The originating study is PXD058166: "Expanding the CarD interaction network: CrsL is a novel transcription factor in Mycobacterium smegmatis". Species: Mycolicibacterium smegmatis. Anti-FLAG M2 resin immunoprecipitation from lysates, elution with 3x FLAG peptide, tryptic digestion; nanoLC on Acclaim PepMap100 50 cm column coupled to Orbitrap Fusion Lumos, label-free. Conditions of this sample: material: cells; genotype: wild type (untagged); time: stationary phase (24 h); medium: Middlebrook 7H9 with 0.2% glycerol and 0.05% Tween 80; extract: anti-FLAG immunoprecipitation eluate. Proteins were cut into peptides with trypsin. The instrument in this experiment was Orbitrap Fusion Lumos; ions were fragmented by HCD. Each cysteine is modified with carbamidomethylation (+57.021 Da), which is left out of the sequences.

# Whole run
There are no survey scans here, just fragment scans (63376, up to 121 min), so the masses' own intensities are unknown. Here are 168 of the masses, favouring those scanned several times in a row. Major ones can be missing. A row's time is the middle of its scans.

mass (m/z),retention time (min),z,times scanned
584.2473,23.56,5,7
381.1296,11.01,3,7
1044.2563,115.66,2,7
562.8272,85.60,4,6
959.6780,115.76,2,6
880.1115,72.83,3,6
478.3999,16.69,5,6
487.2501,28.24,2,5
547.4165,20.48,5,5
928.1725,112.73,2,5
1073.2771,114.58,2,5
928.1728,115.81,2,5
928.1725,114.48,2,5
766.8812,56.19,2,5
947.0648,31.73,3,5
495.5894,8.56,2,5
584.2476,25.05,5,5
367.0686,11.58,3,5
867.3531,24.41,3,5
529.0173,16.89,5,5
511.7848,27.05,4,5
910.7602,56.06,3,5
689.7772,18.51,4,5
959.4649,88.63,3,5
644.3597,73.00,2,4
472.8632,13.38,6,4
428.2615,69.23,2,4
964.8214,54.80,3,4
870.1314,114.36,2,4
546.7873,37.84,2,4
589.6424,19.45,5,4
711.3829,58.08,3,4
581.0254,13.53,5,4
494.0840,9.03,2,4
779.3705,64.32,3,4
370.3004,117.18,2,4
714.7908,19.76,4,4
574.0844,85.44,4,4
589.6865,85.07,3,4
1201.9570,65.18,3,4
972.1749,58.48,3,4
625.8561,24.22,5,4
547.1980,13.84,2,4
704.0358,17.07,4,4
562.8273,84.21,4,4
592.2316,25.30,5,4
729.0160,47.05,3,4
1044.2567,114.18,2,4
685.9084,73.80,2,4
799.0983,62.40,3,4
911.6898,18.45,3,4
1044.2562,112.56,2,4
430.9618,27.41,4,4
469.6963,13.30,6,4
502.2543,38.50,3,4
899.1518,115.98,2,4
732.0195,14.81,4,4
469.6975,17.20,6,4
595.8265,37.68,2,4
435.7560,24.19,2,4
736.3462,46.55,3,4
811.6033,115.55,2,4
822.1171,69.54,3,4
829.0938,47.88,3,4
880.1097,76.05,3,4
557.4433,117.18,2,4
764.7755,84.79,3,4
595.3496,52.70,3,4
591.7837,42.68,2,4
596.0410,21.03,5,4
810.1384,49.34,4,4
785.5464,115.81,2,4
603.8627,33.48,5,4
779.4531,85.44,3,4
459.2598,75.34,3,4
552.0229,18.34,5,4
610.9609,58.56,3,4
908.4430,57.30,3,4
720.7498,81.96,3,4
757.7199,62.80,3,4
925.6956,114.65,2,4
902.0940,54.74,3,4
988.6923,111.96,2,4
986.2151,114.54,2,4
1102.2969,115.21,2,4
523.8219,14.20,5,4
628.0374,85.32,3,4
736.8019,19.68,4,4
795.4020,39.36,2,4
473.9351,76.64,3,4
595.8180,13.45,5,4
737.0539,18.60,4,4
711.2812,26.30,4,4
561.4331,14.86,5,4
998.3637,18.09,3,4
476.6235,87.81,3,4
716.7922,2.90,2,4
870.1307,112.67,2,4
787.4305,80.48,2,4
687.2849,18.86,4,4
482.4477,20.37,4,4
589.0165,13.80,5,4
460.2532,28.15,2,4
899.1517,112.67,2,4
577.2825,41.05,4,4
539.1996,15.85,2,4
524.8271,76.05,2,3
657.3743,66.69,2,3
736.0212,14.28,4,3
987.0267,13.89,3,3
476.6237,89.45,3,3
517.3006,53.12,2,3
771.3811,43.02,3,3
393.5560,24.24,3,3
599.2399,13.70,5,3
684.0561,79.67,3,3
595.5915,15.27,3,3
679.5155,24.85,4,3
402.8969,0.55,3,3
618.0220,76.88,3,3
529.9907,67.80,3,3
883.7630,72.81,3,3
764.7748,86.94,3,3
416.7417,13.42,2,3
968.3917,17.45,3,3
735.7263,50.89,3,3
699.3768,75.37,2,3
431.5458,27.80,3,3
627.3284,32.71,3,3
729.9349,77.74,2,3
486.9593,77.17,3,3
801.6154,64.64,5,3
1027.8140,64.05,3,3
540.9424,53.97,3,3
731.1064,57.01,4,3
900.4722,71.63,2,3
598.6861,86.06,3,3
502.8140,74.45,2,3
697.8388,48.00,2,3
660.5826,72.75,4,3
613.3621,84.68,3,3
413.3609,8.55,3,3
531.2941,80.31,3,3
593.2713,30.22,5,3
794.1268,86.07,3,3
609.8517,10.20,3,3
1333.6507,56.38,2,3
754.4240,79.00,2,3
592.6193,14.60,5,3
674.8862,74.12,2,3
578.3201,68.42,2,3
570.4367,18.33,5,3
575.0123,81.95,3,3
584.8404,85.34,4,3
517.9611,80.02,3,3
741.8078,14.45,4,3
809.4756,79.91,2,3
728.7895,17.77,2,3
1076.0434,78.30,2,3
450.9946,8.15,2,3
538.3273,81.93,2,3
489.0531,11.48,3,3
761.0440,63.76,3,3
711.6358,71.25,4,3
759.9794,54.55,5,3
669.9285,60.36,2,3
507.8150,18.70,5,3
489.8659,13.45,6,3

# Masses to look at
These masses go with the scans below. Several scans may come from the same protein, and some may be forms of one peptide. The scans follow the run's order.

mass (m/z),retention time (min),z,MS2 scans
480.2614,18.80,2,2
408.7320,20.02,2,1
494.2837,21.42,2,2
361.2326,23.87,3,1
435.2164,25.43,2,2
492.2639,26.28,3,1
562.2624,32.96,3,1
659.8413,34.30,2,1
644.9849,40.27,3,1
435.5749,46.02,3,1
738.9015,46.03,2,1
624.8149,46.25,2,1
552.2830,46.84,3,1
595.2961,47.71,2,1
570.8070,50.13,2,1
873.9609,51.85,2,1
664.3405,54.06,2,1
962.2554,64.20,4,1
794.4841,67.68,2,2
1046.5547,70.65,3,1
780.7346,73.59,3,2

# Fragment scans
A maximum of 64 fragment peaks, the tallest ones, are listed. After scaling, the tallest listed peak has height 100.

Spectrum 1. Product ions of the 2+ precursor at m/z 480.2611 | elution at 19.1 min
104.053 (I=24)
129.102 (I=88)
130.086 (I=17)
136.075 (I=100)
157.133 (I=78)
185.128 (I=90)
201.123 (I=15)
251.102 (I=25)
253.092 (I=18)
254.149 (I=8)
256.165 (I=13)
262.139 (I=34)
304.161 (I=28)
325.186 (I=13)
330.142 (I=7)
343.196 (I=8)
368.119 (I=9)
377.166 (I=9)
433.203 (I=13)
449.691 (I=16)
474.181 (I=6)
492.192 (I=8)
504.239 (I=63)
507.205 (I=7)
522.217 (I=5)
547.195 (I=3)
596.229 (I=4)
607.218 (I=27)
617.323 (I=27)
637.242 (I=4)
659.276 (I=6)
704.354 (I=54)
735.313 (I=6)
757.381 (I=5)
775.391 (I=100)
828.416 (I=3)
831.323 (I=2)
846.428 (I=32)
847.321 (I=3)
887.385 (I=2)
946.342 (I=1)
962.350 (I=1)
Annotation: 304.161 y2 +ER, 433.203 y3 +E, 504.239 y4 +A, 617.323 y5 +I, 704.354 y6 +S, 775.391 y7 +A, 846.428 y8 +A, 185.128 b2 +LA, 256.165 b3 +A, 343.196 b4 +S, 757.381 y7-H2O, 828.416 y8-H2O, 325.186 b4-H2O, 157.133 a2, 201.123 int(SI)
Candidates, best first: {"LAASIAEER": 0.99}

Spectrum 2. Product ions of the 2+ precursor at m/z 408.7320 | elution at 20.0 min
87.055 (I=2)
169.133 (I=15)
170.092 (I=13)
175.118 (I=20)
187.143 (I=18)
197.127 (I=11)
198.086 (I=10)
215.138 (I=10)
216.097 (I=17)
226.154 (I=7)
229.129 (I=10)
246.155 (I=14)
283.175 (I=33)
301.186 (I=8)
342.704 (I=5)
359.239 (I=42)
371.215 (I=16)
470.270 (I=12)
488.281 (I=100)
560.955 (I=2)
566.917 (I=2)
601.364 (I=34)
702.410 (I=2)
Annotation: 175.118 y1 +R, 246.155 y2 +A, 359.239 y3 +I, 488.281 y4 +E, 601.364 y5 +L, 301.186 y5²⁺, 702.410 y6 +T, 216.097 b3 +GGT, 229.129 y2-NH3, 470.270 y4-H2O, 342.704 y6-H2O²⁺, 371.215 y7-H2O²⁺, 198.086 b3-H2O, 87.055 a2, 187.143 int(TL-CO), 197.127 int(TL-H2O), 215.138 int(TL)
Candidates, best first: {"GGTLEIAR": 0.99}

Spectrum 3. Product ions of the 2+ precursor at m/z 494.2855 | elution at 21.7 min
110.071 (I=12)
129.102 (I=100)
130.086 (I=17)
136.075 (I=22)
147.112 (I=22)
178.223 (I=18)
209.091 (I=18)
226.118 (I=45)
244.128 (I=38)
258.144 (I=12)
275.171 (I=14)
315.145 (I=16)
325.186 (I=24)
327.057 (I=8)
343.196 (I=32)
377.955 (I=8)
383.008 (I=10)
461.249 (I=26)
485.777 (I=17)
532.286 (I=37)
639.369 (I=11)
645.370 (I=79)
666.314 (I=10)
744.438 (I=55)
Annotation: 147.112 y1 +K, 275.171 y2 +Q, 461.249 y3 +W, 532.286 y4 +A, 645.370 y5 +L, 744.438 y6 +V, 244.128 b2 +DK, 343.196 b3 +V, 129.102 y1-H2O, 130.086 y1-NH3, 258.144 y2-NH3, 226.118 b2-H2O, 325.186 b3-H2O, 315.145 int(WQ)
Candidates, best first: {"DKVLAWQK": 0.99}

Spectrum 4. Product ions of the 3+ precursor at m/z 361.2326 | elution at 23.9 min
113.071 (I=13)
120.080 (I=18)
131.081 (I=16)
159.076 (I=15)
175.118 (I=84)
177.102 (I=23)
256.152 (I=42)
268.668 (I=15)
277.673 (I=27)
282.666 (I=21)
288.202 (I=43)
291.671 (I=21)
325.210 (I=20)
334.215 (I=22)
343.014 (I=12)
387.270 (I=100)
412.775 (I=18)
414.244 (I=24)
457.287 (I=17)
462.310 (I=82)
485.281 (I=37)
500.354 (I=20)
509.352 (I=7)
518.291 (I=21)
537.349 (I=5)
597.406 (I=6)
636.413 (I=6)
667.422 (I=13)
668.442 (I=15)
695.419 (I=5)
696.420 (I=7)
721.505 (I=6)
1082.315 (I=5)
Annotation: 175.118 y1 +R, 288.202 y2 +L, 387.270 y3 +V, 500.354 y4 +I, 597.406 y5 +P, 668.442 y6 +A, 412.775 y7²⁺ +R, 462.310 y8²⁺ +V, 159.076 b2 +GT, 414.244 b4 +VR, 485.281 b5 +A, 291.671 b6²⁺ +P, 695.419 b7 +I, 282.666 b6-H2O²⁺, 131.081 a2, 457.287 a5, 667.422 a7
Candidates, best first: {"GTVRAPIVLR": 0.99}

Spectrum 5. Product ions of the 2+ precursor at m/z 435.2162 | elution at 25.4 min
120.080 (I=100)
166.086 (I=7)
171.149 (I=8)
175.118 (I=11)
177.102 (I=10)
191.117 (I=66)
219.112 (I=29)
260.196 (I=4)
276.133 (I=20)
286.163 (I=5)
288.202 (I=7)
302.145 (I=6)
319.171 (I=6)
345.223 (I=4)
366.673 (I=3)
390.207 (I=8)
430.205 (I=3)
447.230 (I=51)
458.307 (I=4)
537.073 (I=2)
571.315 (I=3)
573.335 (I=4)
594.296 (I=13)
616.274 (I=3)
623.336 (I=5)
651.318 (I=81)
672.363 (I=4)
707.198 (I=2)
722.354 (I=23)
Annotation: 175.118 y1 +R, 319.171 y3 +SG, 390.207 y4 +A, 447.230 y5 +G, 594.296 y6 +F, 651.318 y7 +G, 722.354 y8 +A, 219.112 b2 +FA, 276.133 b3 +G, 302.145 y3-NH3, 430.205 y5-NH3, 191.117 a2, 120.080 imm. F
Candidates, best first: {"FAGFGASGR": 0.99}

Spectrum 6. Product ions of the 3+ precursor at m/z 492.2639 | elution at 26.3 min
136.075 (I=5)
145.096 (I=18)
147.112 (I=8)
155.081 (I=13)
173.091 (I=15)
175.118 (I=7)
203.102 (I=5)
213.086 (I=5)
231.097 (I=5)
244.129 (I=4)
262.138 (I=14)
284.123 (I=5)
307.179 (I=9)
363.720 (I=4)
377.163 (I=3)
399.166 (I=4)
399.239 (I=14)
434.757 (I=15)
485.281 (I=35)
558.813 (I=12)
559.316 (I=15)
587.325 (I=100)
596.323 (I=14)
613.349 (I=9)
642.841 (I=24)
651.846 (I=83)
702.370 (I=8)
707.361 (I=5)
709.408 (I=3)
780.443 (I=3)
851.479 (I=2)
Annotation: 175.118 y1 +R, 613.349 y5, 307.179 y5²⁺, 363.720 y6²⁺ +L, 399.239 y7²⁺ +A, 434.757 y8²⁺ +A, 485.281 y9²⁺ +T, 558.813 y10²⁺ +F, 587.325 y11²⁺ +G, 651.846 y12²⁺ +E, 702.370 y13²⁺ +T, 173.091 b2 +AT, 596.323 y5-NH3, 709.408 y6-NH3, 780.443 y7-NH3, 851.479 y8-NH3, 642.841 y12-H2O²⁺, 155.081 b2-H2O, 284.123 b3-H2O, 145.096 a2, 203.102 int(TE-CO), 213.086 int(TE-H2O), 231.097 int(TE), 244.129 int(TAA), 559.316 y10²⁺ isotope
Candidates, best first: {"ATEGFTAALPGQRR": 0.99}

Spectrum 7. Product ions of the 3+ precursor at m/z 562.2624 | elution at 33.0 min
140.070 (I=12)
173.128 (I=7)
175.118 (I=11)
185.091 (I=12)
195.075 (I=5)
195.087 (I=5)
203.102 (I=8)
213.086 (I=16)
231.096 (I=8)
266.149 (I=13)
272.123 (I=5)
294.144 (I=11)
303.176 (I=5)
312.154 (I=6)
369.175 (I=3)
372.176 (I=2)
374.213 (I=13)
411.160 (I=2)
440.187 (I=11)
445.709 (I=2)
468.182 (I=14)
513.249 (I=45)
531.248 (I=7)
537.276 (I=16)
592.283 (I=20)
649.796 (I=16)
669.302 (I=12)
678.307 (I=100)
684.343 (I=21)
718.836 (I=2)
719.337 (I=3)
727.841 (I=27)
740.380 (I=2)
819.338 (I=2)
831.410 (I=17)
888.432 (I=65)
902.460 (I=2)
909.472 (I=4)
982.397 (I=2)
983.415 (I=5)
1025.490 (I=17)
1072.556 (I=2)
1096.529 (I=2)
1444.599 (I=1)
Annotation: 175.118 y1 +R, 303.176 y2 +Q, 374.213 y3 +A, 537.276 y4 +Y, 684.343 y5 +F, 831.410 y6 +F, 888.432 y7 +G, 1025.490 y8 +H, 513.249 y8²⁺, 1096.529 y9 +A, 592.283 y10²⁺ +S, 649.796 y11²⁺ +D, 678.307 y12²⁺ +G, 727.841 y13²⁺ +V, 231.096 b2 +ET, 669.302 y12-H2O²⁺, 718.836 y13-H2O²⁺, 213.086 b2-H2O, 312.154 b3-H2O, 369.175 b4-H2O, 983.415 b10-H2O, 203.102 a2, 195.087 int(HG), 272.123 int(VGD), 411.160 int(DSAH), 719.337 y13-H2O²⁺ isotope
Candidates, best first: {"ETVGDSAHGFFYAQR": 0.99}

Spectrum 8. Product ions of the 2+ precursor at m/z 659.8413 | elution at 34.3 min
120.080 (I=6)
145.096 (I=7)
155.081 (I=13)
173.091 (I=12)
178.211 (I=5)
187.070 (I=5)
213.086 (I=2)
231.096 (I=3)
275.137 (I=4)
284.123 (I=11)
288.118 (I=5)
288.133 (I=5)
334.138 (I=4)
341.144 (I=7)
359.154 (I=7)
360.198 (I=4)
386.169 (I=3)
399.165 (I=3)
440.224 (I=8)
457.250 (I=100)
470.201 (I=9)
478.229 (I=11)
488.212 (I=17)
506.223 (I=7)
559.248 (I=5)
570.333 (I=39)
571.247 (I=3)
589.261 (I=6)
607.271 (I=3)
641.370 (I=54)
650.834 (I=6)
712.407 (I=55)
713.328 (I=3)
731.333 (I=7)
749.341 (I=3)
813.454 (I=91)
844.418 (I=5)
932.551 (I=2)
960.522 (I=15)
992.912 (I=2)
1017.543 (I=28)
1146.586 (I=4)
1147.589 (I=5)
Annotation: 360.198 y3 +GQR, 457.250 y4 +P, 570.333 y5 +L, 641.370 y6 +A, 712.407 y7 +A, 813.454 y8 +T, 960.522 y9 +F, 1017.543 y10 +G, 1146.586 y11 +E, 173.091 b2 +AT, 359.154 b4 +EG, 506.223 b5 +F, 607.271 b6 +T, 749.341 b8 +AA, 440.224 y4-NH3, 155.081 b2-H2O, 284.123 b3-H2O, 341.144 b4-H2O, 488.212 b5-H2O, 589.261 b6-H2O, 731.333 b8-H2O, 844.418 b9-H2O, 145.096 a2, 478.229 a5, 650.834 precursor-H2O²⁺, 187.070 int(EG), 213.086 int(TE-H2O), 231.096 int(TE), 288.118 int(TEG), 334.138 int(EGF), 120.080 imm. F, 1147.589 y11 isotope
Candidates, best first: {"ATEGFTAALPGQR": 0.99}

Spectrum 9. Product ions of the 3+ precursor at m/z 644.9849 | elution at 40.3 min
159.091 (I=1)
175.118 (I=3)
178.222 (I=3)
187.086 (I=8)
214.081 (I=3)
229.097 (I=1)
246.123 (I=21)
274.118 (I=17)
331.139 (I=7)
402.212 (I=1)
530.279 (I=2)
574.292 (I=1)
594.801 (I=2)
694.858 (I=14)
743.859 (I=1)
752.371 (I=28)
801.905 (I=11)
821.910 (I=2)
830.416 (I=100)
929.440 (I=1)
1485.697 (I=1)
Annotation: 175.118 y1 +R, 574.292 y5, 530.279 y9²⁺, 594.801 y10²⁺ +E, 694.858 y12²⁺ +VT, 752.371 y13²⁺ +D, 801.905 y14²⁺ +V, 830.416 y15²⁺ +G, 274.118 b2 +SW, 331.139 b3 +G, 929.440 y8-NH3, 743.859 y13-NH3²⁺, 821.910 y15-NH3²⁺, 246.123 a2, 159.091 imm. W
Candidates, best first: {"SWGVDVTELSREQAAER": 0.99}

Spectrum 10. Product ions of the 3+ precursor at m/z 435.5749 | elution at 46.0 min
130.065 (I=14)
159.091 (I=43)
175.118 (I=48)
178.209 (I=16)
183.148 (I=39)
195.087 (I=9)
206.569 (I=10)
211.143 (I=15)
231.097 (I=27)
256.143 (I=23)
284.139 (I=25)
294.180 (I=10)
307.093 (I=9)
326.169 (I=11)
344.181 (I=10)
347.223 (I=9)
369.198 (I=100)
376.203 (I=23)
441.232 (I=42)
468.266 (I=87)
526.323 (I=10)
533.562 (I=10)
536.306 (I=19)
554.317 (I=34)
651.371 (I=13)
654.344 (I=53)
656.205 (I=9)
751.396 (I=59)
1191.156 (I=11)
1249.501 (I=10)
Annotation: 175.118 y1 +R, 369.198 y3 +GH, 468.266 y4 +V, 654.344 y5 +W, 751.396 y6 +P, 376.203 y6²⁺, 211.143 b2 +PL, 441.232 b4 +TE, 554.317 b5 +L, 651.371 b6 +P, 294.180 b3-H2O, 536.306 b5-H2O, 183.148 a2, 526.323 a5, 195.087 int(GH), 231.097 int(TE), 256.143 int(PW-CO), 284.139 int(PW), 326.169 int(LTE-H2O), 344.181 int(LTE), 159.091 imm. W
Candidates, best first: {"PLTELPWVGHR": 0.99}

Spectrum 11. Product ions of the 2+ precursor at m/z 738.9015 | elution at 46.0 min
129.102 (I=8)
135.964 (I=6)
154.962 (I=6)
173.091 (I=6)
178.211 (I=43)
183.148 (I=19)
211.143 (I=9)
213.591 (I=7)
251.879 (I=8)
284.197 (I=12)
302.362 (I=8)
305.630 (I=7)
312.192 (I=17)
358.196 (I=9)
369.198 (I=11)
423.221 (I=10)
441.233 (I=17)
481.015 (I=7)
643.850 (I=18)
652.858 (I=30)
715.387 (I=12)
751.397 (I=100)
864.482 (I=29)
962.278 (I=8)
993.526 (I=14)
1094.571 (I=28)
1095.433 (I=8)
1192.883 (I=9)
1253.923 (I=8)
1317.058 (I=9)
Annotation: 369.198 y3 +GHR, 751.397 y6 +PWV, 864.482 y7 +L, 993.526 y8 +E, 1094.571 y9 +T, 652.858 y11²⁺ +PL, 173.091 b2 +AT, 643.850 y11-H2O²⁺, 183.148 int(PL-CO), 211.143 int(PL), 312.192 int(TPL), 441.233 int(PLTE)
Candidates, best first: {"ATPLTELPWVGHR": 0.99}

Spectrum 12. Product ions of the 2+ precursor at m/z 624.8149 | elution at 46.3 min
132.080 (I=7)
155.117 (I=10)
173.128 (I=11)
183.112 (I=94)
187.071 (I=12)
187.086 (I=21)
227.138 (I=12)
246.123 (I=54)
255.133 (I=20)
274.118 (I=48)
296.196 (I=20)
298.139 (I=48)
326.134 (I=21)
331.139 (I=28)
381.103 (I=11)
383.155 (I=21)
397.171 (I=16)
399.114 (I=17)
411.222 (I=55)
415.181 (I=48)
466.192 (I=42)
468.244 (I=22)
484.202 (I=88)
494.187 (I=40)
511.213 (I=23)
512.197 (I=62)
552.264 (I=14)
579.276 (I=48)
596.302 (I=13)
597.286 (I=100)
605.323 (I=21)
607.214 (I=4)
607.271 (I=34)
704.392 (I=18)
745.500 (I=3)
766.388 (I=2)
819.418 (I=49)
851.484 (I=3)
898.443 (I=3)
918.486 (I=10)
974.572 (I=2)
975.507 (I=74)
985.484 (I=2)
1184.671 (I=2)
Annotation: 605.323 y5, 704.392 y6 +V, 819.418 y7 +D, 918.486 y8 +V, 975.507 y9 +G, 274.118 b2 +SW, 331.139 b3 +G, 246.123 a2
Candidates, best first: {"SWGVDVTELSR": 0.99}

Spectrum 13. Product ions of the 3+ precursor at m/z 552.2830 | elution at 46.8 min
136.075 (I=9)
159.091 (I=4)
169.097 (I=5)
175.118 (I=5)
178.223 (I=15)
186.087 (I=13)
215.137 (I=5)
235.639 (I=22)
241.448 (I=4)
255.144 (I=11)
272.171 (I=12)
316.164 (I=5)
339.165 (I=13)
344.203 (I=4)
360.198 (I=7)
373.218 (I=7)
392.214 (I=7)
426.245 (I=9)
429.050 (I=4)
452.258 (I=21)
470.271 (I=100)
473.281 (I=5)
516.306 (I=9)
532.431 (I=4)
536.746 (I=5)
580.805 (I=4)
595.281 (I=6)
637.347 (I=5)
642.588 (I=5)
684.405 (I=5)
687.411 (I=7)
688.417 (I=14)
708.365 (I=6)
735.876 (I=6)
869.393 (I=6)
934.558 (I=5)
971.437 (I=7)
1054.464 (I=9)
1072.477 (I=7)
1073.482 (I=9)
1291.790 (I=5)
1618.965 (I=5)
Annotation: 175.118 y1 +R, 272.171 y2 +P, 373.218 y3 +T, 470.271 y4 +P, 235.639 y4²⁺, 684.405 y6 +TL, 186.087 b2 +GQ, 971.437 b8, 1072.477 b9 +T, 536.746 b9²⁺, 255.144 y2-NH3, 452.258 y4-H2O, 1054.464 b9-H2O, 215.137 int(TL), 159.091 imm. W, 1073.482 b9 isotope
Candidates, best first: {"GQISHWFDTLPTPR": 0.99}

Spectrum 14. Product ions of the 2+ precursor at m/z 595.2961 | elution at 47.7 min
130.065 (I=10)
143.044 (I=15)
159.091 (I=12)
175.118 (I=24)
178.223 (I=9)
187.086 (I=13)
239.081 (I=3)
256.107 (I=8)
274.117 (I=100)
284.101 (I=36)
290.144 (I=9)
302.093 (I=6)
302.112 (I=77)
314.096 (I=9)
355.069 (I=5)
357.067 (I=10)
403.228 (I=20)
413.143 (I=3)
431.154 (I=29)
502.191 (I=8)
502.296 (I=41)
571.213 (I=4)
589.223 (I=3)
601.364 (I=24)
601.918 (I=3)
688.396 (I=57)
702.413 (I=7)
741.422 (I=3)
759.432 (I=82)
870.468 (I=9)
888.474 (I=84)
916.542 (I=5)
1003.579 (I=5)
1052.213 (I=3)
Annotation: 175.118 y1 +R, 290.144 y2 +D, 403.228 y3 +L, 502.296 y4 +V, 601.364 y5 +V, 688.396 y6 +S, 759.432 y7 +A, 888.474 y8 +E, 302.112 b2 +DW, 431.154 b3 +E, 502.191 b4 +A, 589.223 b5 +S, 741.422 y7-H2O, 870.468 y8-H2O, 284.101 b2-H2O, 413.143 b3-H2O, 571.213 b5-H2O, 274.117 a2, 159.091 imm. W
Candidates, best first: {"DWEASVVLDR": 0.99}

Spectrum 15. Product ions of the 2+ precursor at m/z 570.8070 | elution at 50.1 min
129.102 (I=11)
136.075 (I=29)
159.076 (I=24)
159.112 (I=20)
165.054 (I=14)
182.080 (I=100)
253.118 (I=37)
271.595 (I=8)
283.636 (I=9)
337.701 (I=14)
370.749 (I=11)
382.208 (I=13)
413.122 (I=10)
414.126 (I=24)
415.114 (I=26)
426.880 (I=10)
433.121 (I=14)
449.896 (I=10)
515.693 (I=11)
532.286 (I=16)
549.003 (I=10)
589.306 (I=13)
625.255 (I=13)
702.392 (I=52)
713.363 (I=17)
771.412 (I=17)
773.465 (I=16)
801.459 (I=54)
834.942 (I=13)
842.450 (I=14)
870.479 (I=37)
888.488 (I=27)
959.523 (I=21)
Annotation: 182.080 y1 +Y, 253.118 y2 +A, 532.286 b4, 589.306 b5 +G, 702.392 b6 +L, 801.459 b7 +V, 888.488 b8 +S, 959.523 b9 +A, 870.479 b8-H2O, 773.465 a7, 159.076 int(SA), 136.075 imm. Y
Candidates, best first: {"IRFDGLVSAY": 0.99}

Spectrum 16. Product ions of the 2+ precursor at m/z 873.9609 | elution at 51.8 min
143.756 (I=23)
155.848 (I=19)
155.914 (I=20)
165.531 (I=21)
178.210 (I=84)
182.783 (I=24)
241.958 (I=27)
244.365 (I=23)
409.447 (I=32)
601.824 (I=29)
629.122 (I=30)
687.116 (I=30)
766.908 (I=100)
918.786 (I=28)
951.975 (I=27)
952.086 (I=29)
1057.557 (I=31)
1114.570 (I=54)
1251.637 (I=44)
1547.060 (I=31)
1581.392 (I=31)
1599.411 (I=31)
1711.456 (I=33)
Annotation: 1057.557 y9, 1114.570 y10 +G, 1251.637 y11 +H, 766.908 y14²⁺ +PIA
Candidates, best first: {"DVPIAHGWCGVLAVPR": 0.90}

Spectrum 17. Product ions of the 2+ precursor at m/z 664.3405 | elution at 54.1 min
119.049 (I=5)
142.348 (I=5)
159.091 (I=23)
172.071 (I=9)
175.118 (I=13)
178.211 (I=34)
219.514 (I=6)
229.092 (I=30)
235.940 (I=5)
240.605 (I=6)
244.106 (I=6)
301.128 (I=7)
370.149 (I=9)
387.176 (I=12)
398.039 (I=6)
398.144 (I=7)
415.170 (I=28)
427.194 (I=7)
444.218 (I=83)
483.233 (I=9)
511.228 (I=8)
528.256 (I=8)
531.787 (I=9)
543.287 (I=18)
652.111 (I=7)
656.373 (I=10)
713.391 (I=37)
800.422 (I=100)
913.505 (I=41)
Annotation: 175.118 y1 +R, 444.218 y4 +PGD, 543.287 y5 +V, 656.373 y6 +L, 713.391 y7 +G, 800.422 y8 +S, 913.505 y9 +L, 172.071 b2 +NG, 229.092 b3 +G, 415.170 b4 +W, 528.256 b5 +L, 427.194 y4-NH3, 398.144 b4-NH3, 511.228 b5-NH3, 387.176 a4, 244.106 int(GW), 301.128 int(GGW), 159.091 imm. W
Candidates, best first: {"NGGWLSGLVPGDR": 0.99}

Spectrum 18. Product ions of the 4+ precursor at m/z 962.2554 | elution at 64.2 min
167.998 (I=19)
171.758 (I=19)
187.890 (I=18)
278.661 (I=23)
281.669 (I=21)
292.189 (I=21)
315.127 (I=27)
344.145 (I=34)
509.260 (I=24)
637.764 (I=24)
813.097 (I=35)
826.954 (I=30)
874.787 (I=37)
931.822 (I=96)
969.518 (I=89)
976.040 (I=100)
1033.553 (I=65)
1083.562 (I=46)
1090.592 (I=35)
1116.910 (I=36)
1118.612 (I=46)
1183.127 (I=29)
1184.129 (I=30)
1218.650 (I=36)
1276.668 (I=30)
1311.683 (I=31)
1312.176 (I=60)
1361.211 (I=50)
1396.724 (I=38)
Annotation: 826.954 y16²⁺, 976.040 y20²⁺, 1033.553 y21²⁺ +D, 1118.612 y23²⁺ +GI, 1183.127 y24²⁺ +E, 1218.650 y25²⁺ +A, 1311.683 y27²⁺ +AD, 874.787 y27³⁺, 1361.211 y28²⁺ +V, 1396.724 y29²⁺ +A, 1083.562 y33³⁺, 315.127 int(NEA), 344.145 int(VDE), 1312.176 y27²⁺ isotope
Candidates, best first: {"ALNEAVDEVIAVADAEGIDAGAVKGGTLEIARNPAQAAR": 0.90}

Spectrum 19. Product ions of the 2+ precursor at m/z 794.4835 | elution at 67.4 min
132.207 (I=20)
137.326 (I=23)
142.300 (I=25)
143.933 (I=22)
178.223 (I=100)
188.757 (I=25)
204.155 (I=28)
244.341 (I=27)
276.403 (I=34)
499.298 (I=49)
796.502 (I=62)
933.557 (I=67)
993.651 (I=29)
Annotation: 499.298 y4, 796.502 y7 +AIL, 933.557 y8 +H
Candidates, best first: {"LLTDVLHAILPQVR": 0.60}

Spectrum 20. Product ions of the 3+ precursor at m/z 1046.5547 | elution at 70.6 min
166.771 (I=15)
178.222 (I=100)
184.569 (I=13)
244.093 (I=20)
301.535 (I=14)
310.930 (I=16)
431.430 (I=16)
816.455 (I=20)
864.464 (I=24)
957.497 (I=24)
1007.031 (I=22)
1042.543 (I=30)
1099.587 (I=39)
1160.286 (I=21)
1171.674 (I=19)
Compared with scan 18, the neutral mass is about 708.35 Da lighter. Shifted by that mass, divided by the ion's charge: that scan's y25²⁺ to 864.464 (y18²⁺ here), y27²⁺ to 957.497 (y20²⁺ here), y28²⁺ to 1007.031 (y21²⁺ here), y29²⁺ to 1042.543 (y22²⁺ here).
Annotation: 816.455 y8, 1171.674 y12, 864.464 y18²⁺, 957.497 y20²⁺ +AD, 1007.031 y21²⁺ +V, 1042.543 y22²⁺ +A, 244.093 int(DAG)
Candidates, best first: {"ALNEAVDEVIAVADAEGIDAGAVKGGTLEIAR": 0.60}

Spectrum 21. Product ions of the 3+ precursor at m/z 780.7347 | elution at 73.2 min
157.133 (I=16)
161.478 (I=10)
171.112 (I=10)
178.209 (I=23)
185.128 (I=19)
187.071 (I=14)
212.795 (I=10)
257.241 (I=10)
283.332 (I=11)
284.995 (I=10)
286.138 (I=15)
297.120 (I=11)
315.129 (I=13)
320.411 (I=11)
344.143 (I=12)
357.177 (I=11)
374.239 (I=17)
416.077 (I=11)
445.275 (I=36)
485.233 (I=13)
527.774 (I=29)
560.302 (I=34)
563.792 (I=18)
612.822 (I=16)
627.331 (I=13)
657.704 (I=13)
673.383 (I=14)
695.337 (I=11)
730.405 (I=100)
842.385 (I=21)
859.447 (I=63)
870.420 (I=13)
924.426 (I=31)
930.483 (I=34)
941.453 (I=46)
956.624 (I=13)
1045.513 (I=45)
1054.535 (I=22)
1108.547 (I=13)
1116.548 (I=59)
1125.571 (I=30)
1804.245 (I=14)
Annotation: 374.239 y4, 445.275 y5 +A, 560.302 y6 +D, 673.383 y7 +I, 730.405 y8 +G, 859.447 y9 +E, 930.483 y10 +A, 1045.513 y11 +D, 1116.548 y12 +A, 185.128 b2 +AL, 842.385 b8, 941.453 b9 +V, 1054.535 b10 +I, 1125.571 b11 +A, 695.337 b7-H2O, 924.426 b9-NH3, 1108.547 b11-NH3, 157.133 a2, 171.112 int(AV), 187.071 int(AD), 286.138 int(AVD), 297.120 int(NEA-H2O), 315.129 int(NEA), 344.143 int(VDE), 357.177 int(LNE)
Candidates, best first: {"ALNEAVDEVIAVADAEGIDAGAVK": 0.99}

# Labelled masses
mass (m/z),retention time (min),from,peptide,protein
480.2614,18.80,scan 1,LAASIAEER,FAD dependent oxidoreductase (I7FN36)
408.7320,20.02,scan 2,GGTLEIAR,FAD dependent oxidoreductase (I7FN36)
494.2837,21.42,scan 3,DKVLAWQK,FAD dependent oxidoreductase (I7FN36)
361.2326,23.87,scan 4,GTVRAPIVLR,FAD dependent oxidoreductase (I7FN36)
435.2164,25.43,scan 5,FAGFGASGR,FAD dependent oxidoreductase (I7FN36)
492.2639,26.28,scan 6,ATEGFTAALPGQRR,FAD dependent oxidoreductase (I7FN36)
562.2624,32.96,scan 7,ETVGDSAHGFFYAQR,FAD dependent oxidoreductase (I7FN36)
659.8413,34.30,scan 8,ATEGFTAALPGQR,FAD dependent oxidoreductase (I7FN36)
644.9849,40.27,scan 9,SWGVDVTELSREQAAER,FAD dependent oxidoreductase (I7FN36)
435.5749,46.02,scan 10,PLTELPWVGHR,FAD dependent oxidoreductase (I7FN36)
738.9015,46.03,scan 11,ATPLTELPWVGHR,FAD dependent oxidoreductase (I7FN36)
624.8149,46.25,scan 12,SWGVDVTELSR,FAD dependent oxidoreductase (I7FN36)
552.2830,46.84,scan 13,GQISHWFDTLPTPR,FAD dependent oxidoreductase (I7FN36)
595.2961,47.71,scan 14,DWEASVVLDR,FAD dependent oxidoreductase (I7FN36)
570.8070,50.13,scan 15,IRFDGLVSAY,FAD dependent oxidoreductase (I7FN36)
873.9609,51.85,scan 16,DVPIAHGWCGVLAVPR,FAD dependent oxidoreductase (I7FN36)
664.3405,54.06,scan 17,NGGWLSGLVPGDR,FAD dependent oxidoreductase (I7FN36)
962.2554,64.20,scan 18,ALNEAVDEVIAVADAEGIDAGAVKGGTLEIARNPAQAAR,FAD dependent oxidoreductase (I7FN36)
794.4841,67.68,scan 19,LLTDVLHAILPQVR (uncertain),"FAD dependent oxidoreductase (I7FN36), if the peptide is right"
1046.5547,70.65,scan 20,ALNEAVDEVIAVADAEGIDAGAVKGGTLEIAR (uncertain),"FAD dependent oxidoreductase (I7FN36), if the peptide is right"
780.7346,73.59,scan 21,ALNEAVDEVIAVADAEGIDAGAVK,FAD dependent oxidoreductase (I7FN36)

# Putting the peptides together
- Scans 1, 2, 3, 4, 5, 6, 7, 8, 9, 10, 11, 12, 13, 14, 15, 16, 17, 18 and 21: 19 peptides of FAD dependent oxidoreductase (MSMEI_6299, I7FN36). These scans cover residues 7-20, 63-84, 94-176, 223-246, 275-289, 337-362 and 395-407 of its 457 residues. Scans 19 and 20 may belong here too.